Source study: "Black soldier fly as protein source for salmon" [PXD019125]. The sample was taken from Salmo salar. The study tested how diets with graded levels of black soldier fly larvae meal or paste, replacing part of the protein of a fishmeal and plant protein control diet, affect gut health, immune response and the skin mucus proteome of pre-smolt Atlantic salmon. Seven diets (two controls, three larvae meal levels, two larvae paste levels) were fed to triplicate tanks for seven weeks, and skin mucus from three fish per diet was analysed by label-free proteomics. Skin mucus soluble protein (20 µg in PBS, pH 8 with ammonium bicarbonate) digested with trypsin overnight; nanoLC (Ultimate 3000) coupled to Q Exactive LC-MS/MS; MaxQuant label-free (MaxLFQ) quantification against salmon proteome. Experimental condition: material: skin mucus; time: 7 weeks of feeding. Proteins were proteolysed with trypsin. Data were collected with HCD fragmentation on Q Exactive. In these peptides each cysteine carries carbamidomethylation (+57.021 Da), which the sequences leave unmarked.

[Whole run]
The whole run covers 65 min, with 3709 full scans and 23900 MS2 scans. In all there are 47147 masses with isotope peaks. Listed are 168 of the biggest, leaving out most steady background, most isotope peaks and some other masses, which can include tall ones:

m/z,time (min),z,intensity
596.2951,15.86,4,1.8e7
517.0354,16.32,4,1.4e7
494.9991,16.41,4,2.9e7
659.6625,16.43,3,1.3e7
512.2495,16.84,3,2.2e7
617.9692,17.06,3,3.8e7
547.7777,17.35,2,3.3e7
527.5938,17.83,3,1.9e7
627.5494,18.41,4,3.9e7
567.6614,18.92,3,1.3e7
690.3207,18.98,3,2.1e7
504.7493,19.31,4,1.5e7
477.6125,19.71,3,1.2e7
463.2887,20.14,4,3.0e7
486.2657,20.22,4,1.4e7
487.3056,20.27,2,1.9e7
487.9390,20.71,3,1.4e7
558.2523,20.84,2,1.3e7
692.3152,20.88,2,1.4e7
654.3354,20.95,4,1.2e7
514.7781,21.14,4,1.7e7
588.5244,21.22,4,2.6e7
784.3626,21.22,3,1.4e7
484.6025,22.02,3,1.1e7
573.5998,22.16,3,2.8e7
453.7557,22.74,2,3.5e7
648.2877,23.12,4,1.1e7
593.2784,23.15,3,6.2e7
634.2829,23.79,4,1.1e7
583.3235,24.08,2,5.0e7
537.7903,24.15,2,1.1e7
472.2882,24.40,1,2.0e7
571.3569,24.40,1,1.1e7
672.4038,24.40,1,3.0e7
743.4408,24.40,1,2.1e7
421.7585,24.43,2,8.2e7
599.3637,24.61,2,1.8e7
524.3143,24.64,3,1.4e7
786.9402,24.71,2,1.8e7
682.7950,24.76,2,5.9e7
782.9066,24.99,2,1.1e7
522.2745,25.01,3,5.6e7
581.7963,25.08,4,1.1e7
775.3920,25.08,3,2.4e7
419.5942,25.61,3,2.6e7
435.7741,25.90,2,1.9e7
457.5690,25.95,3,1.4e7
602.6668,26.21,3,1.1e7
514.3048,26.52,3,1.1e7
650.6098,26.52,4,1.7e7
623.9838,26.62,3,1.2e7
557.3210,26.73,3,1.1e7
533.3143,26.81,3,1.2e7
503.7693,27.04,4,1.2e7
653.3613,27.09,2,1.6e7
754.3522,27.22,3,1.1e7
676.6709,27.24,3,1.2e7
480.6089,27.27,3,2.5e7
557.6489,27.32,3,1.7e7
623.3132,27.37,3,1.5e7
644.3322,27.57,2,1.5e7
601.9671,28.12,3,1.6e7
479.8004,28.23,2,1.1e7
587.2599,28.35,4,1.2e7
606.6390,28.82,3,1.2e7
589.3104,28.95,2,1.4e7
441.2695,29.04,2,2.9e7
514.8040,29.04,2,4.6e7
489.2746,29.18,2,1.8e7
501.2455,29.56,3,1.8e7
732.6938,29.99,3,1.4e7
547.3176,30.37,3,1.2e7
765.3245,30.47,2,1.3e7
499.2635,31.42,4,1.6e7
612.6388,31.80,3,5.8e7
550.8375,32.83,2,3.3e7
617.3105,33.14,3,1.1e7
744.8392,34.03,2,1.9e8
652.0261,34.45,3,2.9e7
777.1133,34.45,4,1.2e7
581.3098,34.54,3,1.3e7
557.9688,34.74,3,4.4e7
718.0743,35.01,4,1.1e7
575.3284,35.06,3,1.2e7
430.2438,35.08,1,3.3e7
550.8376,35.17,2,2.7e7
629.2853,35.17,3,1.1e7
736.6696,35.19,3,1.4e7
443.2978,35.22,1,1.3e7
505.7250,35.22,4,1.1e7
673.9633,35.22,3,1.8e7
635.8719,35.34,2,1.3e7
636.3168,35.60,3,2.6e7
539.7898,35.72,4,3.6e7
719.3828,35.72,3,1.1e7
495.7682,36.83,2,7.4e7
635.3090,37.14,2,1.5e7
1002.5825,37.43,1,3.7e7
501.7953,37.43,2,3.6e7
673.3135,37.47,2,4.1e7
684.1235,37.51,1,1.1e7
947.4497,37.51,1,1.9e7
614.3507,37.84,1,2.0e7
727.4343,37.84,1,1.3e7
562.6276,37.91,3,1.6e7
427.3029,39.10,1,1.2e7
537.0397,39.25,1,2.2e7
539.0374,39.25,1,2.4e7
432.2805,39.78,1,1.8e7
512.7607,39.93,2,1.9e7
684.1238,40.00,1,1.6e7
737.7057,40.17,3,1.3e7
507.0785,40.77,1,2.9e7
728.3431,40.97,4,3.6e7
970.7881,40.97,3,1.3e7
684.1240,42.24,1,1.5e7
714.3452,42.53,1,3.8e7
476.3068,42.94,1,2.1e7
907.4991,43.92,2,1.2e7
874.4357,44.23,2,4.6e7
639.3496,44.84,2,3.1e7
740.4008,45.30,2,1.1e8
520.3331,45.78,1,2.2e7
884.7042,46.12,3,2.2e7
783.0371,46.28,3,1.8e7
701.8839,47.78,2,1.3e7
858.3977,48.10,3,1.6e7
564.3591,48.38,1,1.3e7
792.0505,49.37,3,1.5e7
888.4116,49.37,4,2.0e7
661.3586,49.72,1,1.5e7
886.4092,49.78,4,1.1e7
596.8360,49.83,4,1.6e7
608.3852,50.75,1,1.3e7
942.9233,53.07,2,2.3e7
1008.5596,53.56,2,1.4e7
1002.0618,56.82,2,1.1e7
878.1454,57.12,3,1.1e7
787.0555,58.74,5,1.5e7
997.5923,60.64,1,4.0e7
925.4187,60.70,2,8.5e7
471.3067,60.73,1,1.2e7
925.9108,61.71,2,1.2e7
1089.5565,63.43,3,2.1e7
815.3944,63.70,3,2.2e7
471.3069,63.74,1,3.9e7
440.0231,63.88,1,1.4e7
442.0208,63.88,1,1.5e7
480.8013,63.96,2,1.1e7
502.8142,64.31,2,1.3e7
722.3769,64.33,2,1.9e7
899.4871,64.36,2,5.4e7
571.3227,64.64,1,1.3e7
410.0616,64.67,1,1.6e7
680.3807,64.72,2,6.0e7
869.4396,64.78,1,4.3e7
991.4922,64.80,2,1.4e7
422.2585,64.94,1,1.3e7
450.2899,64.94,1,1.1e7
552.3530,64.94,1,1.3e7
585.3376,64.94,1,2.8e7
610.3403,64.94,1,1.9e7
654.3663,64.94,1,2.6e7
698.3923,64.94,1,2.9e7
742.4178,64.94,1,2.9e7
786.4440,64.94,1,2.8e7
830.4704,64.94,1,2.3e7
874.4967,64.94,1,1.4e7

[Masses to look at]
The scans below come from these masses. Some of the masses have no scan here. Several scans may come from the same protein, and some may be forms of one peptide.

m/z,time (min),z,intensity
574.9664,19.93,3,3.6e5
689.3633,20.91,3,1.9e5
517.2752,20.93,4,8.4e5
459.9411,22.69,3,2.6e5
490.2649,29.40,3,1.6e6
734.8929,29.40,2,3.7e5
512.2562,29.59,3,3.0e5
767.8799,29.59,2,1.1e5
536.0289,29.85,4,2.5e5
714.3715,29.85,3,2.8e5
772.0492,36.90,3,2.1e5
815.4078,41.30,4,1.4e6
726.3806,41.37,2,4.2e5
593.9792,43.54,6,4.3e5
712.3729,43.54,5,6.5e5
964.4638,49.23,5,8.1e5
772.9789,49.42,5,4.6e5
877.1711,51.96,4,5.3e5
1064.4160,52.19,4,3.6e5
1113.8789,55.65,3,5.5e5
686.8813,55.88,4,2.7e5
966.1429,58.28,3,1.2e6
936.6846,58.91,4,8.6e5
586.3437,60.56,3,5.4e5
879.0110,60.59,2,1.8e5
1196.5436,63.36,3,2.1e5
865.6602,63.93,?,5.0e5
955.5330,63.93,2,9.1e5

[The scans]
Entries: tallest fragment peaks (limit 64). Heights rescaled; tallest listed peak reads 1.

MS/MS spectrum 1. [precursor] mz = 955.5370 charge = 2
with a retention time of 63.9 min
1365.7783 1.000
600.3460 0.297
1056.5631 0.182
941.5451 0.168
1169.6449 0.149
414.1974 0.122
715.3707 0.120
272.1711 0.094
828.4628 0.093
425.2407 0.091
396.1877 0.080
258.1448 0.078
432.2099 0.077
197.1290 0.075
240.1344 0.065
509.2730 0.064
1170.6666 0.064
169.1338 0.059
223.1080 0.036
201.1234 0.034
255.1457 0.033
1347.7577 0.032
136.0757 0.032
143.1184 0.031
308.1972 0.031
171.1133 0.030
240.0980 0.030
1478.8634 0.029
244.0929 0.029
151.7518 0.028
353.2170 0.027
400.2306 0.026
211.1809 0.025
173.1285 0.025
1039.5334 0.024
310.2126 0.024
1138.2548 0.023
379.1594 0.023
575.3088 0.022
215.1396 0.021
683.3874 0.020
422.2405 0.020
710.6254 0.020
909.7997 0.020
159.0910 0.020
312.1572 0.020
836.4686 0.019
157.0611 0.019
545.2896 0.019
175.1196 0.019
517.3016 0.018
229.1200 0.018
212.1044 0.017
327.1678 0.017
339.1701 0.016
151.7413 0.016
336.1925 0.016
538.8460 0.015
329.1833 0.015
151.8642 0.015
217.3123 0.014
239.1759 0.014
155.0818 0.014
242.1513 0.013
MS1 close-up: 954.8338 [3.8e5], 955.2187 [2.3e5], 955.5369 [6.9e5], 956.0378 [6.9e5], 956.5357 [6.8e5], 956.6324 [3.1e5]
Call: GISSSLPVLDLIDSIQPR
Match probability: 99%
From: Plastin-3 (LOC106604087, A0ABM3ERR7)
Peak annotations:
- a2, 143.1184
- internal PV-CO, 169.1338
- b2, 171.1133
- internal IS-CO, 173.1285
- y1, 175.1196
- internal PV, 197.1290
- internal IS, 201.1234
- internal LD, 229.1200
- b3-H2O, 240.1344
- internal IQ, 242.1513
- y2-NH3, 255.1457
- b3, 258.1448
- y2, 272.1711
- internal LPV, 310.2126
- b4-H2O, 327.1678
- internal SIQ, 329.1833
- y3, 400.2306
- b5-H2O, 414.1974
- internal PVLD, 425.2407
- b5, 432.2099
- a6, 517.3016
- b6, 545.2896
- y5, 600.3460
- y12++, 683.3874
- y6, 715.3707
- y7, 828.4628
- y8, 941.5451
- y9-NH3, 1039.5334
- y9, 1056.5631
- y10, 1169.6449
- y12-H2O, 1347.7577
- y12, 1365.7783
- y13, 1478.8634

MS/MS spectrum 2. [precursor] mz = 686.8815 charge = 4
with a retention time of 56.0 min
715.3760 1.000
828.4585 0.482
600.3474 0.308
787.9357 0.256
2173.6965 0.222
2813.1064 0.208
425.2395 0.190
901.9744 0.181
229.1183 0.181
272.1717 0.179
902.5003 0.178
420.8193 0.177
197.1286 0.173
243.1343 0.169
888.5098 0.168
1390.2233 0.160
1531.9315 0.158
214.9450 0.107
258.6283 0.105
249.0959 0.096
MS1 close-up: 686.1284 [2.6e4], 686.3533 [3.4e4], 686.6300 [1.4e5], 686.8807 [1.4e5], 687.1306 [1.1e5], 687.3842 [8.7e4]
Call: ISSFKDRGISSSLPVLDLIDSIQPR isolated at M+1
Match probability: 90%
From: Plastin-3 (LOC106604087, A0ABM3ERR7)
Peak annotations:
- internal PV, 197.1286
- internal LD, 229.1183
- y2, 272.1717
- internal PVLD, 425.2395
- y5, 600.3474
- y6, 715.3760
- b15++, 787.9357
- y7, 828.4585

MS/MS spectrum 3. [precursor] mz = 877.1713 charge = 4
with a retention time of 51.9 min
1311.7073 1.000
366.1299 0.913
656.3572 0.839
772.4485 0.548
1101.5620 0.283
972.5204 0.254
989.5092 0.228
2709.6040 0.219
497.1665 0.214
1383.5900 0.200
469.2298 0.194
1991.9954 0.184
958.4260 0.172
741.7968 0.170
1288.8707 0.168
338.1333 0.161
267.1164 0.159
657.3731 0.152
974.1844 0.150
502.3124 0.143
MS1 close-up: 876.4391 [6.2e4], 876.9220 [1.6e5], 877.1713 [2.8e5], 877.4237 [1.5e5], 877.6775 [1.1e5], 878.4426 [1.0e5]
Call: SDYMVGSYGPRPNEYDFLTPLEEAPKGMLAR isolated at M+2
Match probability: 60%
From: Rho GDP-dissociation inhibitor 1 (LOC106588090, A0A1S3PX71), if the peptide is right
Peak annotations:
- a3, 338.1333
- b3, 366.1299
- internal PLEE, 469.2298
- b4, 497.1665
- y12++, 656.3572
- y7, 772.4485
- y9, 972.5204
- y10, 1101.5620
- y12, 1311.7073

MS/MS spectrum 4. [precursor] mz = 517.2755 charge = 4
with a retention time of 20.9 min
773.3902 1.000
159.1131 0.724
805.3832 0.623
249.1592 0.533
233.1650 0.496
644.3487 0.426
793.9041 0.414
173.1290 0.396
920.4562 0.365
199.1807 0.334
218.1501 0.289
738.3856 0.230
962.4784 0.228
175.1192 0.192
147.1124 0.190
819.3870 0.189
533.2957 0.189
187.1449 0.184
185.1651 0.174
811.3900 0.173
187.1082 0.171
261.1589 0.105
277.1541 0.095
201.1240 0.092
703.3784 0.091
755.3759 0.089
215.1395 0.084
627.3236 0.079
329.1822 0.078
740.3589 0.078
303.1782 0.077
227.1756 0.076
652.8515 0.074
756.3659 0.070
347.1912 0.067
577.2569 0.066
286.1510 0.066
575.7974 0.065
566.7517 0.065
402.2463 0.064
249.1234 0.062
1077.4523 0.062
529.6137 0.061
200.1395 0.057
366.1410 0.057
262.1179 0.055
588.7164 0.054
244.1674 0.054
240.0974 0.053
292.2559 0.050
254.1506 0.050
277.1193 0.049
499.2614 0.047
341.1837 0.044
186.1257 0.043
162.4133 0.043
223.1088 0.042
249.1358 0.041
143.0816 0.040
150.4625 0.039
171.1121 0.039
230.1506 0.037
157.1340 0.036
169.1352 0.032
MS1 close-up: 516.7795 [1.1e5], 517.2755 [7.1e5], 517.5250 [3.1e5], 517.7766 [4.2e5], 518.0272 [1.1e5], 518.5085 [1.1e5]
Call: LYSVQGNTLKDEGKSVEAK
Match probability: 90%
From: WD repeat-containing protein 1 (WDR1, B5X1Z0)
Peak annotations:
- y1, 147.1124
- y2-H2O, 200.1395
- y2-NH3, 201.1240
- y2, 218.1501
- a2, 249.1592
- b2, 277.1541
- y3-H2O, 329.1822
- y3, 347.1912
- y5, 533.2957
- y12++, 652.8515
- y14++, 738.3856
- y15-NH3++, 793.9041
- y9, 962.4784

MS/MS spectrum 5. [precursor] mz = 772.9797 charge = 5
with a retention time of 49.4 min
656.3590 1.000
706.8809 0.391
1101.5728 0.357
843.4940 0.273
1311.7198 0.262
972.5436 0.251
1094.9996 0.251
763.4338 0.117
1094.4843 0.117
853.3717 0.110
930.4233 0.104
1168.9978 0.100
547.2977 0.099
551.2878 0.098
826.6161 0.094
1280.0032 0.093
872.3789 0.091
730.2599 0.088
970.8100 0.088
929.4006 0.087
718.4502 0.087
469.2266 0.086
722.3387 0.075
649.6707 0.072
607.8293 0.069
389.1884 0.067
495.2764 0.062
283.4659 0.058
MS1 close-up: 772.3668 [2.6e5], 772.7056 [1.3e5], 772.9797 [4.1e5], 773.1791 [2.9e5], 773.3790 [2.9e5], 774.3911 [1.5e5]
Call: IDKSDYMVGSYGPRPNEYDFLTPLEEAPKGMLAR isolated at M+1
Match probability: 90%
From: Rho GDP-dissociation inhibitor 1 (LOC106588090, A0A1S3PX71)
Peak annotations:
- internal PLEE, 469.2266
- y5, 547.2977
- y10++, 551.2878
- y11++, 607.8293
- y12++, 656.3590
- y13++, 706.8809
- b6, 722.3387
- y14++, 763.4338
- y8, 843.4940
- b7, 853.3717
- y9, 972.5436
- b19++, 1094.4843
- y10, 1101.5728
- y12, 1311.7198

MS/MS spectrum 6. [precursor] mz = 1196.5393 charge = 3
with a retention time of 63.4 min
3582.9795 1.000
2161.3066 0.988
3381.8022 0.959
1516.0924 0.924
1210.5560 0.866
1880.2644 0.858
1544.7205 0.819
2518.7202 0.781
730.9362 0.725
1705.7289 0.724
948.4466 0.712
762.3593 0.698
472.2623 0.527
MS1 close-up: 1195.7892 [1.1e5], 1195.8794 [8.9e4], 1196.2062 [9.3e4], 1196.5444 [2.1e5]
Call: VVTLAWSPDN(deam)EHFASGGMDMMVYVWTVNDADK isolated at M+1
Match probability: 40%
Other candidates: VVTLAWSPDNEHFASGGMDMMVYVWTVNDADK isolated at M+2 (prob. 20%)
Either deamidation, or the instrument picked a heavier isotope.
From: WD repeat-containing protein 1 (WDR1, B5X1Z0), if the peptide is right
Peak annotations (best match):
- y7, 762.3593
- y8, 948.4466
- y10, 1210.5560

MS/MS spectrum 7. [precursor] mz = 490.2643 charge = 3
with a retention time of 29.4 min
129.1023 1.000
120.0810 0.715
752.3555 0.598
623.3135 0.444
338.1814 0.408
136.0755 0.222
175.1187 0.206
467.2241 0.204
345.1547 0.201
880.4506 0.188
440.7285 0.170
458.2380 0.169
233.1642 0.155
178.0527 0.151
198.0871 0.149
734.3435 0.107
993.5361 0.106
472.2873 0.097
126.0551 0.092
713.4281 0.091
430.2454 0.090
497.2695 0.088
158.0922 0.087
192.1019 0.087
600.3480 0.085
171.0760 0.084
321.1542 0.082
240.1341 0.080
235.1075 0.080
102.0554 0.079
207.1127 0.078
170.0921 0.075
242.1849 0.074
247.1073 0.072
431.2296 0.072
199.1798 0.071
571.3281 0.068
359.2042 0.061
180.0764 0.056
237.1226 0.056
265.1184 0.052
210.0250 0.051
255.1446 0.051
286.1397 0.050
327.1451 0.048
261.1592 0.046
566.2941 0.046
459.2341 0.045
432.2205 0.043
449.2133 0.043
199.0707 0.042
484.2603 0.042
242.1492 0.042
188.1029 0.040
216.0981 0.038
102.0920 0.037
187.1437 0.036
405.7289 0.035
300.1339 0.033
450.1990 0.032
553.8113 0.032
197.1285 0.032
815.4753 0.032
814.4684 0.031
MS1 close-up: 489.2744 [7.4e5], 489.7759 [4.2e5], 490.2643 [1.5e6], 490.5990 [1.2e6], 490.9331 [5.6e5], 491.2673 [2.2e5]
Call: QSFILKEGVEYR
Match probability: 99%
From: Rho GDP-dissociation inhibitor 1 (LOC106588090, A0A1S3PX71)
Peak annotations:
- Imm-E, 102.0554
- Imm-F, 120.0810
- Imm-Y, 136.0755
- y1-NH3, 158.0922
- y1, 175.1187
- a2, 188.1029
- b2-H2O, 198.0871
- b2-NH3, 199.0707
- internal SF-CO, 207.1127
- b2, 216.0981
- internal FI-CO, 233.1642
- internal SF, 235.1075
- internal LK, 242.1849
- internal FI, 261.1592
- internal EGV, 286.1397
- y2-NH3, 321.1542
- y2, 338.1814
- b3-H2O, 345.1547
- y7-NH3++, 432.2205
- y7++, 440.7285
- y3-H2O, 449.2133
- y3-NH3, 450.1990
- b4-H2O, 458.2380
- y3, 467.2241
- p-H2O+++, 484.2603
- y8++, 497.2695
- y9++, 553.8113
- y4, 566.2941
- b5-H2O, 571.3281
- y5, 623.3135
- y6-H2O, 734.3435
- y6, 752.3555
- y7, 880.4506
- y8, 993.5361

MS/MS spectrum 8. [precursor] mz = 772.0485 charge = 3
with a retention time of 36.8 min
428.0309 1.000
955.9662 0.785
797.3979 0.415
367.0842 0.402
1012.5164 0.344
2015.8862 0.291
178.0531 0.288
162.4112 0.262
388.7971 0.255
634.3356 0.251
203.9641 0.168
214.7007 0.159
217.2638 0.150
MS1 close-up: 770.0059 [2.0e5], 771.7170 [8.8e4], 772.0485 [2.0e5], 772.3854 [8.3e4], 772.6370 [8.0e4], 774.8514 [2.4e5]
Call: TGMLSDVDRLDNAKYAVSMAR isolated at M+1
Match probability: 60%
From: Plastin-3 (LOC106604087, A0ABM3ERR7), if the peptide is right
Peak annotations:
- y6, 634.3356
- y7, 797.3979
- y17++, 955.9662
- y18++, 1012.5164

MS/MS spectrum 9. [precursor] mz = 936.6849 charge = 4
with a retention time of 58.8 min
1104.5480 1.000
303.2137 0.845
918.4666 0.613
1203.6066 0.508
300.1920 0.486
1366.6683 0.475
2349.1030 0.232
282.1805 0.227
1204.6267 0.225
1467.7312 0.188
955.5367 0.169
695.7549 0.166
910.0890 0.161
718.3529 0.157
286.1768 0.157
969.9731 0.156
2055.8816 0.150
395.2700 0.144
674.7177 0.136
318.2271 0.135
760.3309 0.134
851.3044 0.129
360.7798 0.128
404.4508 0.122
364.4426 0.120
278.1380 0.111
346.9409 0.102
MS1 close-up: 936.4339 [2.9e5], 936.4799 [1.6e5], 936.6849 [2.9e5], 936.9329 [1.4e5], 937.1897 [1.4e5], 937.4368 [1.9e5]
Call: VVTLAWSPDNEHFASGGMDMMVYVWTVNDADKR isolated at M+2
Match probability: 60%
From: WD repeat-containing protein 1 (WDR1, B5X1Z0), if the peptide is right
Peak annotations:
- b3-H2O, 282.1805
- internal TLA, 286.1768
- b3, 300.1920
- y2, 303.2137
- b4-H2O, 395.2700
- y6, 718.3529
- y8, 918.4666
- y9, 1104.5480
- y10, 1203.6066
- y11, 1366.6683

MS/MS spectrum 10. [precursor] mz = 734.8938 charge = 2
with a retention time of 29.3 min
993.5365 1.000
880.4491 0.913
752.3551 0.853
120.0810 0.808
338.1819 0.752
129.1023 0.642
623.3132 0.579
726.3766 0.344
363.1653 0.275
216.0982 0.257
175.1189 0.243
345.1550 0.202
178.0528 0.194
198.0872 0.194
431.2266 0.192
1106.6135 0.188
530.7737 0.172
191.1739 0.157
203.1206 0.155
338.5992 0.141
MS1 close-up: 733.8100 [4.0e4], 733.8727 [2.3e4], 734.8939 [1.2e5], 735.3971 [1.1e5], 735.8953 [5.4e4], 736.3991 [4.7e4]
Same neutral mass as scan 7, in a different charge state and at about the same time. The peaks in common include that scan's b2, y1, y2, y5, y6, y7 and y8.
Call: QSFILKEGVEYR
Match probability: 99%
From: Rho GDP-dissociation inhibitor 1 (LOC106588090, A0A1S3PX71)
Peak annotations:
- Imm-F, 120.0810
- y1, 175.1189
- b2-H2O, 198.0872
- b2, 216.0982
- y2, 338.1819
- b3-H2O, 345.1550
- b3, 363.1653
- y5, 623.3132
- p-NH3++, 726.3766
- y6, 752.3551
- y7, 880.4491
- y8, 993.5365
- y9, 1106.6135

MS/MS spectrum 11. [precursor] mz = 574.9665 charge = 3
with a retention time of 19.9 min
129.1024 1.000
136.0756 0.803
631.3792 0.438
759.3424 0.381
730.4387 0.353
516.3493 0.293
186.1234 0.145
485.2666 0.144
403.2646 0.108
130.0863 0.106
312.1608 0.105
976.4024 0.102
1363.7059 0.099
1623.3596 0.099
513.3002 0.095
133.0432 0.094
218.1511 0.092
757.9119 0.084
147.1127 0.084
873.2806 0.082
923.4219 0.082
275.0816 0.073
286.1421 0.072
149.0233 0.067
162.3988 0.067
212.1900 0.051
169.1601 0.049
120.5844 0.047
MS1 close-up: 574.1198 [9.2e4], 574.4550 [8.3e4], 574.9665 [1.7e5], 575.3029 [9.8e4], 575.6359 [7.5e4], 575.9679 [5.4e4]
Call: KLENCNYAVDLGKAK
Match probability: 99%
From: Plastin-3 (LOC106604087, A0ABM3ERR7)
Peak annotations:
- y1-H2O, 129.1024
- y1-NH3, 130.0863
- Imm-C(cam), 133.0432
- Imm-Y, 136.0756
- y1, 147.1127
- internal GK, 186.1234
- y2, 218.1511
- internal NC, 275.0816
- y4, 403.2646
- b4, 485.2666
- y5, 516.3493
- y6, 631.3792
- y7, 730.4387
- b6, 759.3424
- b8-NH3, 976.4024

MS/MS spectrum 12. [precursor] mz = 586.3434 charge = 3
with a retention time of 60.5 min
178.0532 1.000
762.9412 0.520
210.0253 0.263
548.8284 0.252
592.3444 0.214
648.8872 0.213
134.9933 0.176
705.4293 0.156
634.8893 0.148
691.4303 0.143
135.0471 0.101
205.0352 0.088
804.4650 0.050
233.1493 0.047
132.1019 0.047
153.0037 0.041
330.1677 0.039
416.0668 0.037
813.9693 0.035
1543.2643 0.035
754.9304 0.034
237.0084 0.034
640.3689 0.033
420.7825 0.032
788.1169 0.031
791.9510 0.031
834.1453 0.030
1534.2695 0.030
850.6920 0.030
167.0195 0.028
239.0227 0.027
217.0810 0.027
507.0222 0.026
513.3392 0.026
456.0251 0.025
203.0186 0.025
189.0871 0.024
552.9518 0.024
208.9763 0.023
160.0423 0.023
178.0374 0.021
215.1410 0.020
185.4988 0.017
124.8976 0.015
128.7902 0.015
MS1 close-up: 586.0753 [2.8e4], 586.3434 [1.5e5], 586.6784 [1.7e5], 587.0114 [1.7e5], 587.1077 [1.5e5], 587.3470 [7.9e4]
Call: RLELVTRIDSLLDTL
Match probability: 90%
From: Dolichyl-diphosphooligosaccharide--protein glycosyltransferase subunit 1 (RPN1, C0HAM9)
Peak annotations:
- y1, 132.1019
- y2-H2O, 215.1410
- y2, 233.1493
- y3-H2O, 330.1677
- b9++, 548.8284
- b10++, 592.3444
- b11-NH3++, 640.3689
- b11++, 648.8872
- b12++, 705.4293
- b13++, 762.9412
- y14-H2O++, 791.9510
- b14-H2O++, 804.4650

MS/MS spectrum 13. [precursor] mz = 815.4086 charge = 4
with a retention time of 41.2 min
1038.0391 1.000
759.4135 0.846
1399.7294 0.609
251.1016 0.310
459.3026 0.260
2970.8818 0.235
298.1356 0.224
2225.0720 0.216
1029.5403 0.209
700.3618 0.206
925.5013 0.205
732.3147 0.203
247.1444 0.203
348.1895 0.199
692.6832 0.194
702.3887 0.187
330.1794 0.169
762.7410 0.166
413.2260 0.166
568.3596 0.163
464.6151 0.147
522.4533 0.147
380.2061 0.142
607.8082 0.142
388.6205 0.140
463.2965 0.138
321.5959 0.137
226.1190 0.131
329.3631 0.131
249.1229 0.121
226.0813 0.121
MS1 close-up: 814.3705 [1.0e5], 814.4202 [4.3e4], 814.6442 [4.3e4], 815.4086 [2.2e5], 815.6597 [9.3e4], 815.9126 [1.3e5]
Call: VFTLDSLDYEPEAGAIHPGGSTAAVGGADGKVR isolated at M+1
Match probability: 60%
From: WD repeat-containing protein 1 (WDR1, B5X1Z0), if the peptide is right
Peak annotations:
- b2, 247.1444
- internal FT, 249.1229
- b3-H2O, 330.1794
- b3, 348.1895
- y8++, 380.2061
- y4, 459.3026
- y16++, 700.3618
- y7, 702.3887
- y8, 759.4135
- y23-NH3++, 1029.5403
- y23++, 1038.0391
- y16, 1399.7294

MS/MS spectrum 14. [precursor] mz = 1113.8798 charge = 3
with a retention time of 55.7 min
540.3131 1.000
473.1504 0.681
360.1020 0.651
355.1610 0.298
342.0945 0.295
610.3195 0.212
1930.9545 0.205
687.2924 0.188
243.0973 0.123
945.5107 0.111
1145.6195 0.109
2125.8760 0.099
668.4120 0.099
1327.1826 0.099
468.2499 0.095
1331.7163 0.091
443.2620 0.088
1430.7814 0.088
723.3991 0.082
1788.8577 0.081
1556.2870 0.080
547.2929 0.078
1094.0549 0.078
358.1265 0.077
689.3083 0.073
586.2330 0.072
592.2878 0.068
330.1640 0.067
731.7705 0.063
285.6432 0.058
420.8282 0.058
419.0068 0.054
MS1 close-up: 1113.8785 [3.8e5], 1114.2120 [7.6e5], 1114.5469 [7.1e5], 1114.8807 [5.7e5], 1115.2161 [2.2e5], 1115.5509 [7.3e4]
Call: (ac)-AEDDLTPEQLAAIAAENDVGETVNYKPPAQK
Match probability: 90%
From: Rho GDP-dissociation inhibitor 1 (LOC106588090, A0A1S3PX71)
Peak annotations:
- b2, 243.0973
- internal DLT, 330.1640
- internal EDD-H2O, 342.0945
- internal PEQ, 355.1610
- b3, 358.1265
- internal EDD, 360.1020
- y4, 443.2620
- b4, 473.1504
- y5, 540.3131
- b5, 586.2330
- internal PEQLAA, 610.3195
- y6, 668.4120
- b6, 687.2924
- y8, 945.5107
- y10, 1145.6195
- y25++, 1327.1826
- y12, 1331.7163
- y13, 1430.7814
- y16, 1788.8577
- y18, 1930.9545

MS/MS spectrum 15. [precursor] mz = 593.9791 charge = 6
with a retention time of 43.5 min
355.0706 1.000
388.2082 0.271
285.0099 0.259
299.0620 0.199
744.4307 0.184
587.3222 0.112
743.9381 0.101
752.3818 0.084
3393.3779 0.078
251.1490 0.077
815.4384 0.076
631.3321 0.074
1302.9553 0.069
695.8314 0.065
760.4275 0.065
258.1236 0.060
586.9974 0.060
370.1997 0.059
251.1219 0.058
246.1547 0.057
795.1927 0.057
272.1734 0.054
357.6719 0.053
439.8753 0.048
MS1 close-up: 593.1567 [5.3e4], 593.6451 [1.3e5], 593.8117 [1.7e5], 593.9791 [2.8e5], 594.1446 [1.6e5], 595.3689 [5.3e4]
Call: LHHVSGLAWIDEHTLVTTSHDASVKQWTLKF isolated at M+2
Match probability: 60%
From: WD repeat-containing protein 1 (WDR1, B5X1Z0), if the peptide is right
Peak annotations:
- b2, 251.1490
- b3-H2O, 370.1997
- b3, 388.2082
- b6, 631.3321
- b8, 815.4384

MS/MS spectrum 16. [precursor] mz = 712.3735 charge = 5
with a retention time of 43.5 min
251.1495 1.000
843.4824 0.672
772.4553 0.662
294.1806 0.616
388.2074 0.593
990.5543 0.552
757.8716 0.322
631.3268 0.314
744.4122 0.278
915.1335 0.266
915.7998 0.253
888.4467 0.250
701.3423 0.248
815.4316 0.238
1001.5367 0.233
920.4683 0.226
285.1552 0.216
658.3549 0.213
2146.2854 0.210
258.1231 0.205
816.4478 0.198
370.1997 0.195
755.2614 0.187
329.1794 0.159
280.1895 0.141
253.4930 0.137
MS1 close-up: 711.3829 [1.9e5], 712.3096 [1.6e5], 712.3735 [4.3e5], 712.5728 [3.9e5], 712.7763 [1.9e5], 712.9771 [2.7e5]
Call: LHHVSGLAWIDEHTLVTTSHDASVKQWTLKF isolated at M+1
Match probability: 60%
From: WD repeat-containing protein 1 (WDR1, B5X1Z0), if the peptide is right
Peak annotations:
- b2, 251.1495
- internal AW, 258.1231
- y2, 294.1806
- internal SGLA, 329.1794
- b3-H2O, 370.1997
- b3, 388.2074
- b6, 631.3268
- b7, 744.4122
- b9, 1001.5367

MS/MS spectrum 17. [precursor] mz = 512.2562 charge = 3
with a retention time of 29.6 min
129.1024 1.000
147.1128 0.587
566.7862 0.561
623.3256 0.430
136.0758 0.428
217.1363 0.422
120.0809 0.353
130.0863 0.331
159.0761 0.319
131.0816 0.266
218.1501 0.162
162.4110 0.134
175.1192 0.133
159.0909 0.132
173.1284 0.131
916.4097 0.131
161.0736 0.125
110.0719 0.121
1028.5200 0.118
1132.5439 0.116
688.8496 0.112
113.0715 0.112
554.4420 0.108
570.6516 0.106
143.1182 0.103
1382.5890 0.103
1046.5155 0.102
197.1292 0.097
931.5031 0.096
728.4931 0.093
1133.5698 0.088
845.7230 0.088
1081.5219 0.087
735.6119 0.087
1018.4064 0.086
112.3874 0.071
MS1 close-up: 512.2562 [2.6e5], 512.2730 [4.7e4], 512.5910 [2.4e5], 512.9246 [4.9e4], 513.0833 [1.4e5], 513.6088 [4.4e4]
Call: TGMLSDVDRLDNAK
Match probability: 90%
From: Plastin-3 (LOC106604087, A0ABM3ERR7)
Peak annotations:
- y1-H2O, 129.1024
- y1-NH3, 130.0863
- a2, 131.0816
- y1, 147.1128
- b2, 159.0761
- y2, 218.1501
- y10++, 566.7862
- y11++, 623.3256
- y12++, 688.8496
- y10, 1132.5439

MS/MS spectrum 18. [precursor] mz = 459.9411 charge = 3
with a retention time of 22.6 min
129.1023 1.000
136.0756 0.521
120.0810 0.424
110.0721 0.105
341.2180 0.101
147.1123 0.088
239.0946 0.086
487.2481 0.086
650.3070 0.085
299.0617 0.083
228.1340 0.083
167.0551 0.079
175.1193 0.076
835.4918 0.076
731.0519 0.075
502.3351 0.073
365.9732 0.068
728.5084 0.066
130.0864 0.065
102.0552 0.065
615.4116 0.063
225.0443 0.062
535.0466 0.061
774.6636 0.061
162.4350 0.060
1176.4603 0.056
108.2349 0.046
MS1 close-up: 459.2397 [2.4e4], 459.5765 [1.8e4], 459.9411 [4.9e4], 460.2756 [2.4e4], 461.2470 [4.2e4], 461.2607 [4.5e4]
Call: KSDGVYIINLKK
Match probability: 90%
From: Small ribosomal subunit protein uS2 (rpsa, B5DGB6)
Peak annotations:
- y1-H2O, 129.1023
- y1-NH3, 130.0864
- Imm-Y, 136.0756
- y1, 147.1123
- internal IIN, 341.2180
- b5, 487.2481
- y4, 502.3351
- y5, 615.4116
- b6, 650.3070
- y6, 728.5084

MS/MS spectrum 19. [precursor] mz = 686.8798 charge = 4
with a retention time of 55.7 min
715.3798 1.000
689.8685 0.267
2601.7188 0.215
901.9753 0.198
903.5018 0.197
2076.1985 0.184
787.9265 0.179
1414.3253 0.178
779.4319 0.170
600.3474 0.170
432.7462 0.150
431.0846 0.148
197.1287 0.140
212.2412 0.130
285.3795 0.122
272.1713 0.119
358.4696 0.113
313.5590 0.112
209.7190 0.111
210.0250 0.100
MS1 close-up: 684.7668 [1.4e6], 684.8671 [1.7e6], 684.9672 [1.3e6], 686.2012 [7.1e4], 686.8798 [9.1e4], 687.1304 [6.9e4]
Call: ISSFKDRGISSSLPVLDLIDSIQPR isolated at M+1
Match probability: 90%
From: Plastin-3 (LOC106604087, A0ABM3ERR7)
Peak annotations:
- internal PV, 197.1287
- y2, 272.1713
- y5, 600.3474
- b13++, 689.8685
- y6, 715.3798
- b15-NH3++, 779.4319
- b15++, 787.9265
- b17++, 901.9753

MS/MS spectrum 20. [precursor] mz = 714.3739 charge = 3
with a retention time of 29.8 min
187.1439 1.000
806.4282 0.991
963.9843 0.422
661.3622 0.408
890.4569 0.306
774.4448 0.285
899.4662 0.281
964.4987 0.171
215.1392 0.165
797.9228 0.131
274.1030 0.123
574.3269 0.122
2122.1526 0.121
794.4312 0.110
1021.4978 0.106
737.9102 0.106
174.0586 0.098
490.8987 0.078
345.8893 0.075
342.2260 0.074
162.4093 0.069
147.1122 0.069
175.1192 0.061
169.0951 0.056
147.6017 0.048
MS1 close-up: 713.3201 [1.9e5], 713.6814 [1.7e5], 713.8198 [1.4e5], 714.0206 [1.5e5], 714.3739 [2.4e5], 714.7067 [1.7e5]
Call: TLEADHRTLTNDISSLQAR
Match probability: 90%
From: Dolichyl-diphosphooligosaccharide--protein glycosyltransferase subunit 1 (RPN1, C0HAM9)
Peak annotations:
- y1, 175.1192
- a2, 187.1439
- b2, 215.1392
- y5, 574.3269
- y6, 661.3622
- y13++, 737.9102
- y7, 774.4448
- y14-NH3++, 797.9228
- y14++, 806.4282
- y16-H2O++, 890.4569
- y16++, 899.4662
- y17++, 963.9843

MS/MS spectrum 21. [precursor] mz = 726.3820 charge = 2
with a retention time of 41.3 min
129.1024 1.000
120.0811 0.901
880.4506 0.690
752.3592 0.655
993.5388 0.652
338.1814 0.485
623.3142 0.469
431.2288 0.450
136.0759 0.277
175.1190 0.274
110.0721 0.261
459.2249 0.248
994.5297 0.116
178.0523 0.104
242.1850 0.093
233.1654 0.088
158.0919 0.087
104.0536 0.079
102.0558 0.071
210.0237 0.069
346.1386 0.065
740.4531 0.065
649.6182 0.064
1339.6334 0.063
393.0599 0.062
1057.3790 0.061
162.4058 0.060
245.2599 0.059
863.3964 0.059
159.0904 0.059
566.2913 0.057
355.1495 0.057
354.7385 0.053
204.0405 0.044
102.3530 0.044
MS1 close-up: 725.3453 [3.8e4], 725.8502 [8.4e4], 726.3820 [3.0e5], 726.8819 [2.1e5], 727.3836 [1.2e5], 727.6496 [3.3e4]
Compared with scan 7, this peptide measures about 17.02 Da lighter. Recurring here: that scan's y1, y2, y4, y5, y6, y7 and y8.
Call: (pyro)-QSFILKEGVEYR
Match probability: 99%
From: Rho GDP-dissociation inhibitor 1 (LOC106588090, A0A1S3PX71)
Peak annotations:
- Imm-E, 102.0558
- Imm-F, 120.0811
- Imm-Y, 136.0759
- y1-NH3, 158.0919
- y1, 175.1190
- internal LK, 242.1850
- y2, 338.1814
- b3, 346.1386
- a4, 431.2288
- b4, 459.2249
- y4, 566.2913
- y5, 623.3142
- y6, 752.3592
- y7, 880.4506
- y8, 993.5388

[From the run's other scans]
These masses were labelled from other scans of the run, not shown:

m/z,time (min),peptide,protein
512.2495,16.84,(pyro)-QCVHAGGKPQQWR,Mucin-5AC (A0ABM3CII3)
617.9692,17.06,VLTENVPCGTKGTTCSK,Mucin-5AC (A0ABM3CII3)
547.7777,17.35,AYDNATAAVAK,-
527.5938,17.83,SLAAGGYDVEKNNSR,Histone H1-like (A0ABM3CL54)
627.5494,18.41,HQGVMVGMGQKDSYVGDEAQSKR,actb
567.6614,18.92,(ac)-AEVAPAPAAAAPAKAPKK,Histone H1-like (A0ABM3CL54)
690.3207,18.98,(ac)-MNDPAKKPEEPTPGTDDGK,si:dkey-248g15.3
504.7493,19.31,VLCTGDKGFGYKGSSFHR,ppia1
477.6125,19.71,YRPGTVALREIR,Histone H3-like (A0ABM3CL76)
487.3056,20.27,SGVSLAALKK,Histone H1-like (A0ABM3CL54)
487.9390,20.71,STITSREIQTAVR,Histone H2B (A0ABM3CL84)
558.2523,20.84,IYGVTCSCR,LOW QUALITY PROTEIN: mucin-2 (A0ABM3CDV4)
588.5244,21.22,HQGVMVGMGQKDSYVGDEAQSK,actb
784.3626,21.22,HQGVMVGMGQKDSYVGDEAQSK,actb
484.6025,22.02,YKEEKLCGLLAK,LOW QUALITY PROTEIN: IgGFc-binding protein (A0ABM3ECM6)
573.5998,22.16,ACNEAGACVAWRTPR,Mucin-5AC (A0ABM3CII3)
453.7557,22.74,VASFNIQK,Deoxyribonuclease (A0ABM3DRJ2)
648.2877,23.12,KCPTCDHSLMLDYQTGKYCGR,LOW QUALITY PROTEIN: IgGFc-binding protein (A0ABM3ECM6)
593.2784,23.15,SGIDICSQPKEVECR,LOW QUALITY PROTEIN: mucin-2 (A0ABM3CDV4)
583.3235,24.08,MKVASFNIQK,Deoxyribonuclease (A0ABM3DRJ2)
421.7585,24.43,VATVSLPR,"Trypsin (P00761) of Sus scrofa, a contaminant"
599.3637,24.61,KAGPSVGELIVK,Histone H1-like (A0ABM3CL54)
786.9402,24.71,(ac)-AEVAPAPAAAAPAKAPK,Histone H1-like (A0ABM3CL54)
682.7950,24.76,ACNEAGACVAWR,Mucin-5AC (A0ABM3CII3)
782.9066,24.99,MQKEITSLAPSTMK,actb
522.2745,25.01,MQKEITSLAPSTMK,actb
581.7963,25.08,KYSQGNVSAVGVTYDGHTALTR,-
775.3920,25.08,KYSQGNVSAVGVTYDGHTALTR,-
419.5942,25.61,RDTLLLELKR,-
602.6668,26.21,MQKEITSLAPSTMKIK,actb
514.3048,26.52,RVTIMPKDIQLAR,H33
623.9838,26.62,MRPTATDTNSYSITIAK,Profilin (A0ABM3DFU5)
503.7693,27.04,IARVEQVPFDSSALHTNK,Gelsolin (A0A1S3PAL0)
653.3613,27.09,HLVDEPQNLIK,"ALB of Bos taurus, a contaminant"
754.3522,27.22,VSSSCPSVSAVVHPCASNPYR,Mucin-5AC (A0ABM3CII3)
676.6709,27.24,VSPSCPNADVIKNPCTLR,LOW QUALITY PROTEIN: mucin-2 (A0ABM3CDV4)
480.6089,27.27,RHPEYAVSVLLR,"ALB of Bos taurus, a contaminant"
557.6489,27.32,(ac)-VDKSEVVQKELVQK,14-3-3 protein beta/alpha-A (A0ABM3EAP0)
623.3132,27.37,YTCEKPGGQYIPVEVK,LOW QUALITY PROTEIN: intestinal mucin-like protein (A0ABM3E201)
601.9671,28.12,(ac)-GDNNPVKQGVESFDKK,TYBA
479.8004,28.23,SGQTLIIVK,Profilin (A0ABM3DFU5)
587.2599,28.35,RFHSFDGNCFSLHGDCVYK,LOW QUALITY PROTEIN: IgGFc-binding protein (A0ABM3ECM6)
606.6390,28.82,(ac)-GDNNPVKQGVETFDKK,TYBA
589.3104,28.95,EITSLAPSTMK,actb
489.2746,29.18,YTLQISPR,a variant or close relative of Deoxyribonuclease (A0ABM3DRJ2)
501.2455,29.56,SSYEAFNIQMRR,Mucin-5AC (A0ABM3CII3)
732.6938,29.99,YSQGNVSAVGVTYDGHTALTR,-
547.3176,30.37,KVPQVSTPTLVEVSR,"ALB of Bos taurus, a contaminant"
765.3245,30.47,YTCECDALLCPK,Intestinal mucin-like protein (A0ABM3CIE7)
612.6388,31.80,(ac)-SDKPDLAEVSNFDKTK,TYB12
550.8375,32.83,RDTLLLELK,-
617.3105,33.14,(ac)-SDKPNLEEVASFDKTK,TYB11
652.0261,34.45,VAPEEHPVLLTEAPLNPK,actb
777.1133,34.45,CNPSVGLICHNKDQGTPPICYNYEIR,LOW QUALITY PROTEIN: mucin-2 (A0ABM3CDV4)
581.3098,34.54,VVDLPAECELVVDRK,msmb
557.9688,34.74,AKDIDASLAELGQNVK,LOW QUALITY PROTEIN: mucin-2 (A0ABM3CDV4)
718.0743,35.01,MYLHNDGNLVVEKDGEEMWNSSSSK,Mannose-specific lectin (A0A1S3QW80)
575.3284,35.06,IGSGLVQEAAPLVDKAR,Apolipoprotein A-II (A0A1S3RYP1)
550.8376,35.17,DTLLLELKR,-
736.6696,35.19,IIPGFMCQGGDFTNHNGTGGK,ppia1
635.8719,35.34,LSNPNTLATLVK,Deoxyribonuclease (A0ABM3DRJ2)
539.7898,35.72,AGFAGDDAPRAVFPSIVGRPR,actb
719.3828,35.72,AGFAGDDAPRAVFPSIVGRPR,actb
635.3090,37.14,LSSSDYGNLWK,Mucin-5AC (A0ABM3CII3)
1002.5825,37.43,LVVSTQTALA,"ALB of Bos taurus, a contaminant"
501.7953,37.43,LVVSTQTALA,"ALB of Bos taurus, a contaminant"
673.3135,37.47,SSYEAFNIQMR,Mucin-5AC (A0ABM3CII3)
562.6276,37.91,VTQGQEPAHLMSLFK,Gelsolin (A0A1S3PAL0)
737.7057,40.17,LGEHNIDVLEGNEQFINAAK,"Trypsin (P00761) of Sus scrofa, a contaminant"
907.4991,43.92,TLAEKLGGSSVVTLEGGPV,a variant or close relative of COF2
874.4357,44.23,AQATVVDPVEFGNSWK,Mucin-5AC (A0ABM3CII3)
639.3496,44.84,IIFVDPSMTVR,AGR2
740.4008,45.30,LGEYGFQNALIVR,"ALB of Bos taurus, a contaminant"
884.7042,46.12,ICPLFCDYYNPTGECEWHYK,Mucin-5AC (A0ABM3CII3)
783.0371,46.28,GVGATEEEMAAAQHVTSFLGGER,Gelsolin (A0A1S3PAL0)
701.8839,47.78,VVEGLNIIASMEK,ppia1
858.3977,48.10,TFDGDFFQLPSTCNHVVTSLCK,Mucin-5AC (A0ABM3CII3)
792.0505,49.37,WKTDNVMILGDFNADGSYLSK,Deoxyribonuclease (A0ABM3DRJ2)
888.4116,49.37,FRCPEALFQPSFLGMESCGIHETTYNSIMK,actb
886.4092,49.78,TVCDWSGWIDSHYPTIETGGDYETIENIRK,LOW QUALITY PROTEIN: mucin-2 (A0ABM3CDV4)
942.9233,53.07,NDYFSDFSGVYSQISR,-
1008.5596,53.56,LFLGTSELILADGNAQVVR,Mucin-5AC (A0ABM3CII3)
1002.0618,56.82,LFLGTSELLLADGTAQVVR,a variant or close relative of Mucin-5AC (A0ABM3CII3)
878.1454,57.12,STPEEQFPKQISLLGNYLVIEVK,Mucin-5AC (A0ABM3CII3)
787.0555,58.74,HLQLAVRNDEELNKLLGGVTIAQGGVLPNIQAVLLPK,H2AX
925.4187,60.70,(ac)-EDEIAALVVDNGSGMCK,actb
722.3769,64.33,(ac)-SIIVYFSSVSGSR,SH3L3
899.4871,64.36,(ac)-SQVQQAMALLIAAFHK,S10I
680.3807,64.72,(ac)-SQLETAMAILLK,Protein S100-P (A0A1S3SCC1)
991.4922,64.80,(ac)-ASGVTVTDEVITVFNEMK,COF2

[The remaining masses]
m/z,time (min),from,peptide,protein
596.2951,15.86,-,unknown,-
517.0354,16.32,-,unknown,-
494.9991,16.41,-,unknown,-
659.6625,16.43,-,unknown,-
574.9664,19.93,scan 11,KLENCNYAVDLGKAK,Plastin-3 (A0ABM3ERR7)
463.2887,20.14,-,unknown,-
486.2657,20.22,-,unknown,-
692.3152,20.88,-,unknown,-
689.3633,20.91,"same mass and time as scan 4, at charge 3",LYSVQGNTLKDEGKSVEAK,WDR1
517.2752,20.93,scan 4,LYSVQGNTLKDEGKSVEAK,WDR1
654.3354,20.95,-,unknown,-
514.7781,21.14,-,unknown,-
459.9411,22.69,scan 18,KSDGVYIINLKK,rpsa
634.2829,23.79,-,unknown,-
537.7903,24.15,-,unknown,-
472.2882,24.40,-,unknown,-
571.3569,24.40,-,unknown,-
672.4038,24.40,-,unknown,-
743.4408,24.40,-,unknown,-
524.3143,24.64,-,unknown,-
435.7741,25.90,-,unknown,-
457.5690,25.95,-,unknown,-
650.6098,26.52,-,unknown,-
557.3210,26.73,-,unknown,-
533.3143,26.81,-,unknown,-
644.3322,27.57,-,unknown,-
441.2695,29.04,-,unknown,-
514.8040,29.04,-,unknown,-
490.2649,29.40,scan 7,QSFILKEGVEYR,Rho GDP-dissociation inhibitor 1 (A0A1S3PX71)
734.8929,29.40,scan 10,QSFILKEGVEYR,Rho GDP-dissociation inhibitor 1 (A0A1S3PX71)
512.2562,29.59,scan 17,TGMLSDVDRLDNAK,Plastin-3 (A0ABM3ERR7)
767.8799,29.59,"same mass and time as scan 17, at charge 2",TGMLSDVDRLDNAK,Plastin-3 (A0ABM3ERR7)
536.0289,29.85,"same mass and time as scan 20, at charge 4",TLEADHRTLTNDISSLQAR,RPN1
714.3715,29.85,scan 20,TLEADHRTLTNDISSLQAR,RPN1
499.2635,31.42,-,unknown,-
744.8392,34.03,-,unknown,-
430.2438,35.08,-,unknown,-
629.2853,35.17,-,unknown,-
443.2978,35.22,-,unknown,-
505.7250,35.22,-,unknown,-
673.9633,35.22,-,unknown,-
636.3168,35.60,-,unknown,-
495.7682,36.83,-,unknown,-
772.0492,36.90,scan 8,TGMLSDVDRLDNAKYAVSMAR isolated at M+1 (uncertain),"Plastin-3 (A0ABM3ERR7), if the peptide is right"
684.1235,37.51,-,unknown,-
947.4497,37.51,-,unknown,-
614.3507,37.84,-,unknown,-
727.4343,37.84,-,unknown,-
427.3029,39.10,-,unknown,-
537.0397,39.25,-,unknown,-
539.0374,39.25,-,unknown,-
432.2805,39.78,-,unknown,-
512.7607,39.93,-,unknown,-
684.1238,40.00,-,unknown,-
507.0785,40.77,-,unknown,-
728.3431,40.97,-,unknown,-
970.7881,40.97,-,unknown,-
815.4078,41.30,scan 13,VFTLDSLDYEPEAGAIHPGGSTAAVGGADGKVR isolated at M+1 (uncertain),"WDR1, if the peptide is right"
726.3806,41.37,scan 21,(pyro)-QSFILKEGVEYR,Rho GDP-dissociation inhibitor 1 (A0A1S3PX71)
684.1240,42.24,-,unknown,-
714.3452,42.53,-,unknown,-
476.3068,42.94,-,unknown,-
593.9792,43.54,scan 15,LHHVSGLAWIDEHTLVTTSHDASVKQWTLKF isolated at M+2 (uncertain),"WDR1, if the peptide is right"
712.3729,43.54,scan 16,LHHVSGLAWIDEHTLVTTSHDASVKQWTLKF isolated at M+1 (uncertain),"WDR1, if the peptide is right"
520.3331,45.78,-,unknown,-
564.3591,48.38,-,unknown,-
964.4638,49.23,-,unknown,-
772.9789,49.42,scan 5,IDKSDYMVGSYGPRPNEYDFLTPLEEAPKGMLAR isolated at M+1,Rho GDP-dissociation inhibitor 1 (A0A1S3PX71)
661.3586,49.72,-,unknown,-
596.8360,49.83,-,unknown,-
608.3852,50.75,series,"probably an ethoxylated polymer, one of a series with steps of C2H4O",-
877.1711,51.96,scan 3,SDYMVGSYGPRPNEYDFLTPLEEAPKGMLAR isolated at M+2 (uncertain),"Rho GDP-dissociation inhibitor 1 (A0A1S3PX71), if the peptide is right"
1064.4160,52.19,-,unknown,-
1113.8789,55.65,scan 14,(ac)-AEDDLTPEQLAAIAAENDVGETVNYKPPAQK,Rho GDP-dissociation inhibitor 1 (A0A1S3PX71)
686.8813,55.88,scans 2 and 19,ISSFKDRGISSSLPVLDLIDSIQPR isolated at M+1,Plastin-3 (A0ABM3ERR7)
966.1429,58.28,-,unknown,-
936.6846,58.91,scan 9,VVTLAWSPDNEHFASGGMDMMVYVWTVNDADKR isolated at M+2 (uncertain),"WDR1, if the peptide is right"
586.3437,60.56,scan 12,RLELVTRIDSLLDTL,RPN1
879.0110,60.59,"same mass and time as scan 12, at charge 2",RLELVTRIDSLLDTL,RPN1
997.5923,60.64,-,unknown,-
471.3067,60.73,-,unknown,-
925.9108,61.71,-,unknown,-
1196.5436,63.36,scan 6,VVTLAWSPDN(deam)EHFASGGMDMMVYVWTVNDADK isolated at M+1 (only a guess),"WDR1, if the peptide is right"
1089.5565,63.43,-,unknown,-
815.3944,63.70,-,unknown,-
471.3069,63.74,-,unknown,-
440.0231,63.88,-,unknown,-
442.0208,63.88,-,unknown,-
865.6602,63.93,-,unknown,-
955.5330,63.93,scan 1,GISSSLPVLDLIDSIQPR,Plastin-3 (A0ABM3ERR7)
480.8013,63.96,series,"probably an ethoxylated polymer, one of a series with steps of C2H4O",-
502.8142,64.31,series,"probably an ethoxylated polymer, one of a series with steps of C2H4O",-
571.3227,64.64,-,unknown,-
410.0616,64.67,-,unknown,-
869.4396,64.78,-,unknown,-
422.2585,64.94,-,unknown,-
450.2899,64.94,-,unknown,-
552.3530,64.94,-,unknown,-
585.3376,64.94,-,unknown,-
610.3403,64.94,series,"probably an ethoxylated polymer, one of a series with steps of C2H4O",-
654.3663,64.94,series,"probably an ethoxylated polymer, one of a series with steps of C2H4O",-
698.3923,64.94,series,"probably an ethoxylated polymer, one of a series with steps of C2H4O",-
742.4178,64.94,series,"probably an ethoxylated polymer, one of a series with steps of C2H4O",-
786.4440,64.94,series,"probably an ethoxylated polymer, one of a series with steps of C2H4O",-
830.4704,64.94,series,"probably an ethoxylated polymer, one of a series with steps of C2H4O",-
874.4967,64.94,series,"probably an ethoxylated polymer, one of a series with steps of C2H4O",-

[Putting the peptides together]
- Scans 1, 2, 11, 17 and 19: 4 peptides of Plastin-3 (LOC106604087, A0ABM3ERR7). These scans cover residues 453-467, 535-559 and 568-581 of its 624 residues. Scan 8 may belong here too.
- Scans 5, 7, 10, 14 and 21: 3 peptides of Rho GDP-dissociation inhibitor 1 (LOC106588090, A0A1S3PX71). These scans cover residues 35-65, 133-144 and 172-205 of its 237 residues. Scan 3 may belong here too.
- Scans 12 and 20: 2 peptides of Dolichyl-diphosphooligosaccharide--protein glycosyltransferase subunit 1 (RPN1, C0HAM9). These scans cover residues 513-531 and 588-602 of its 602 residues.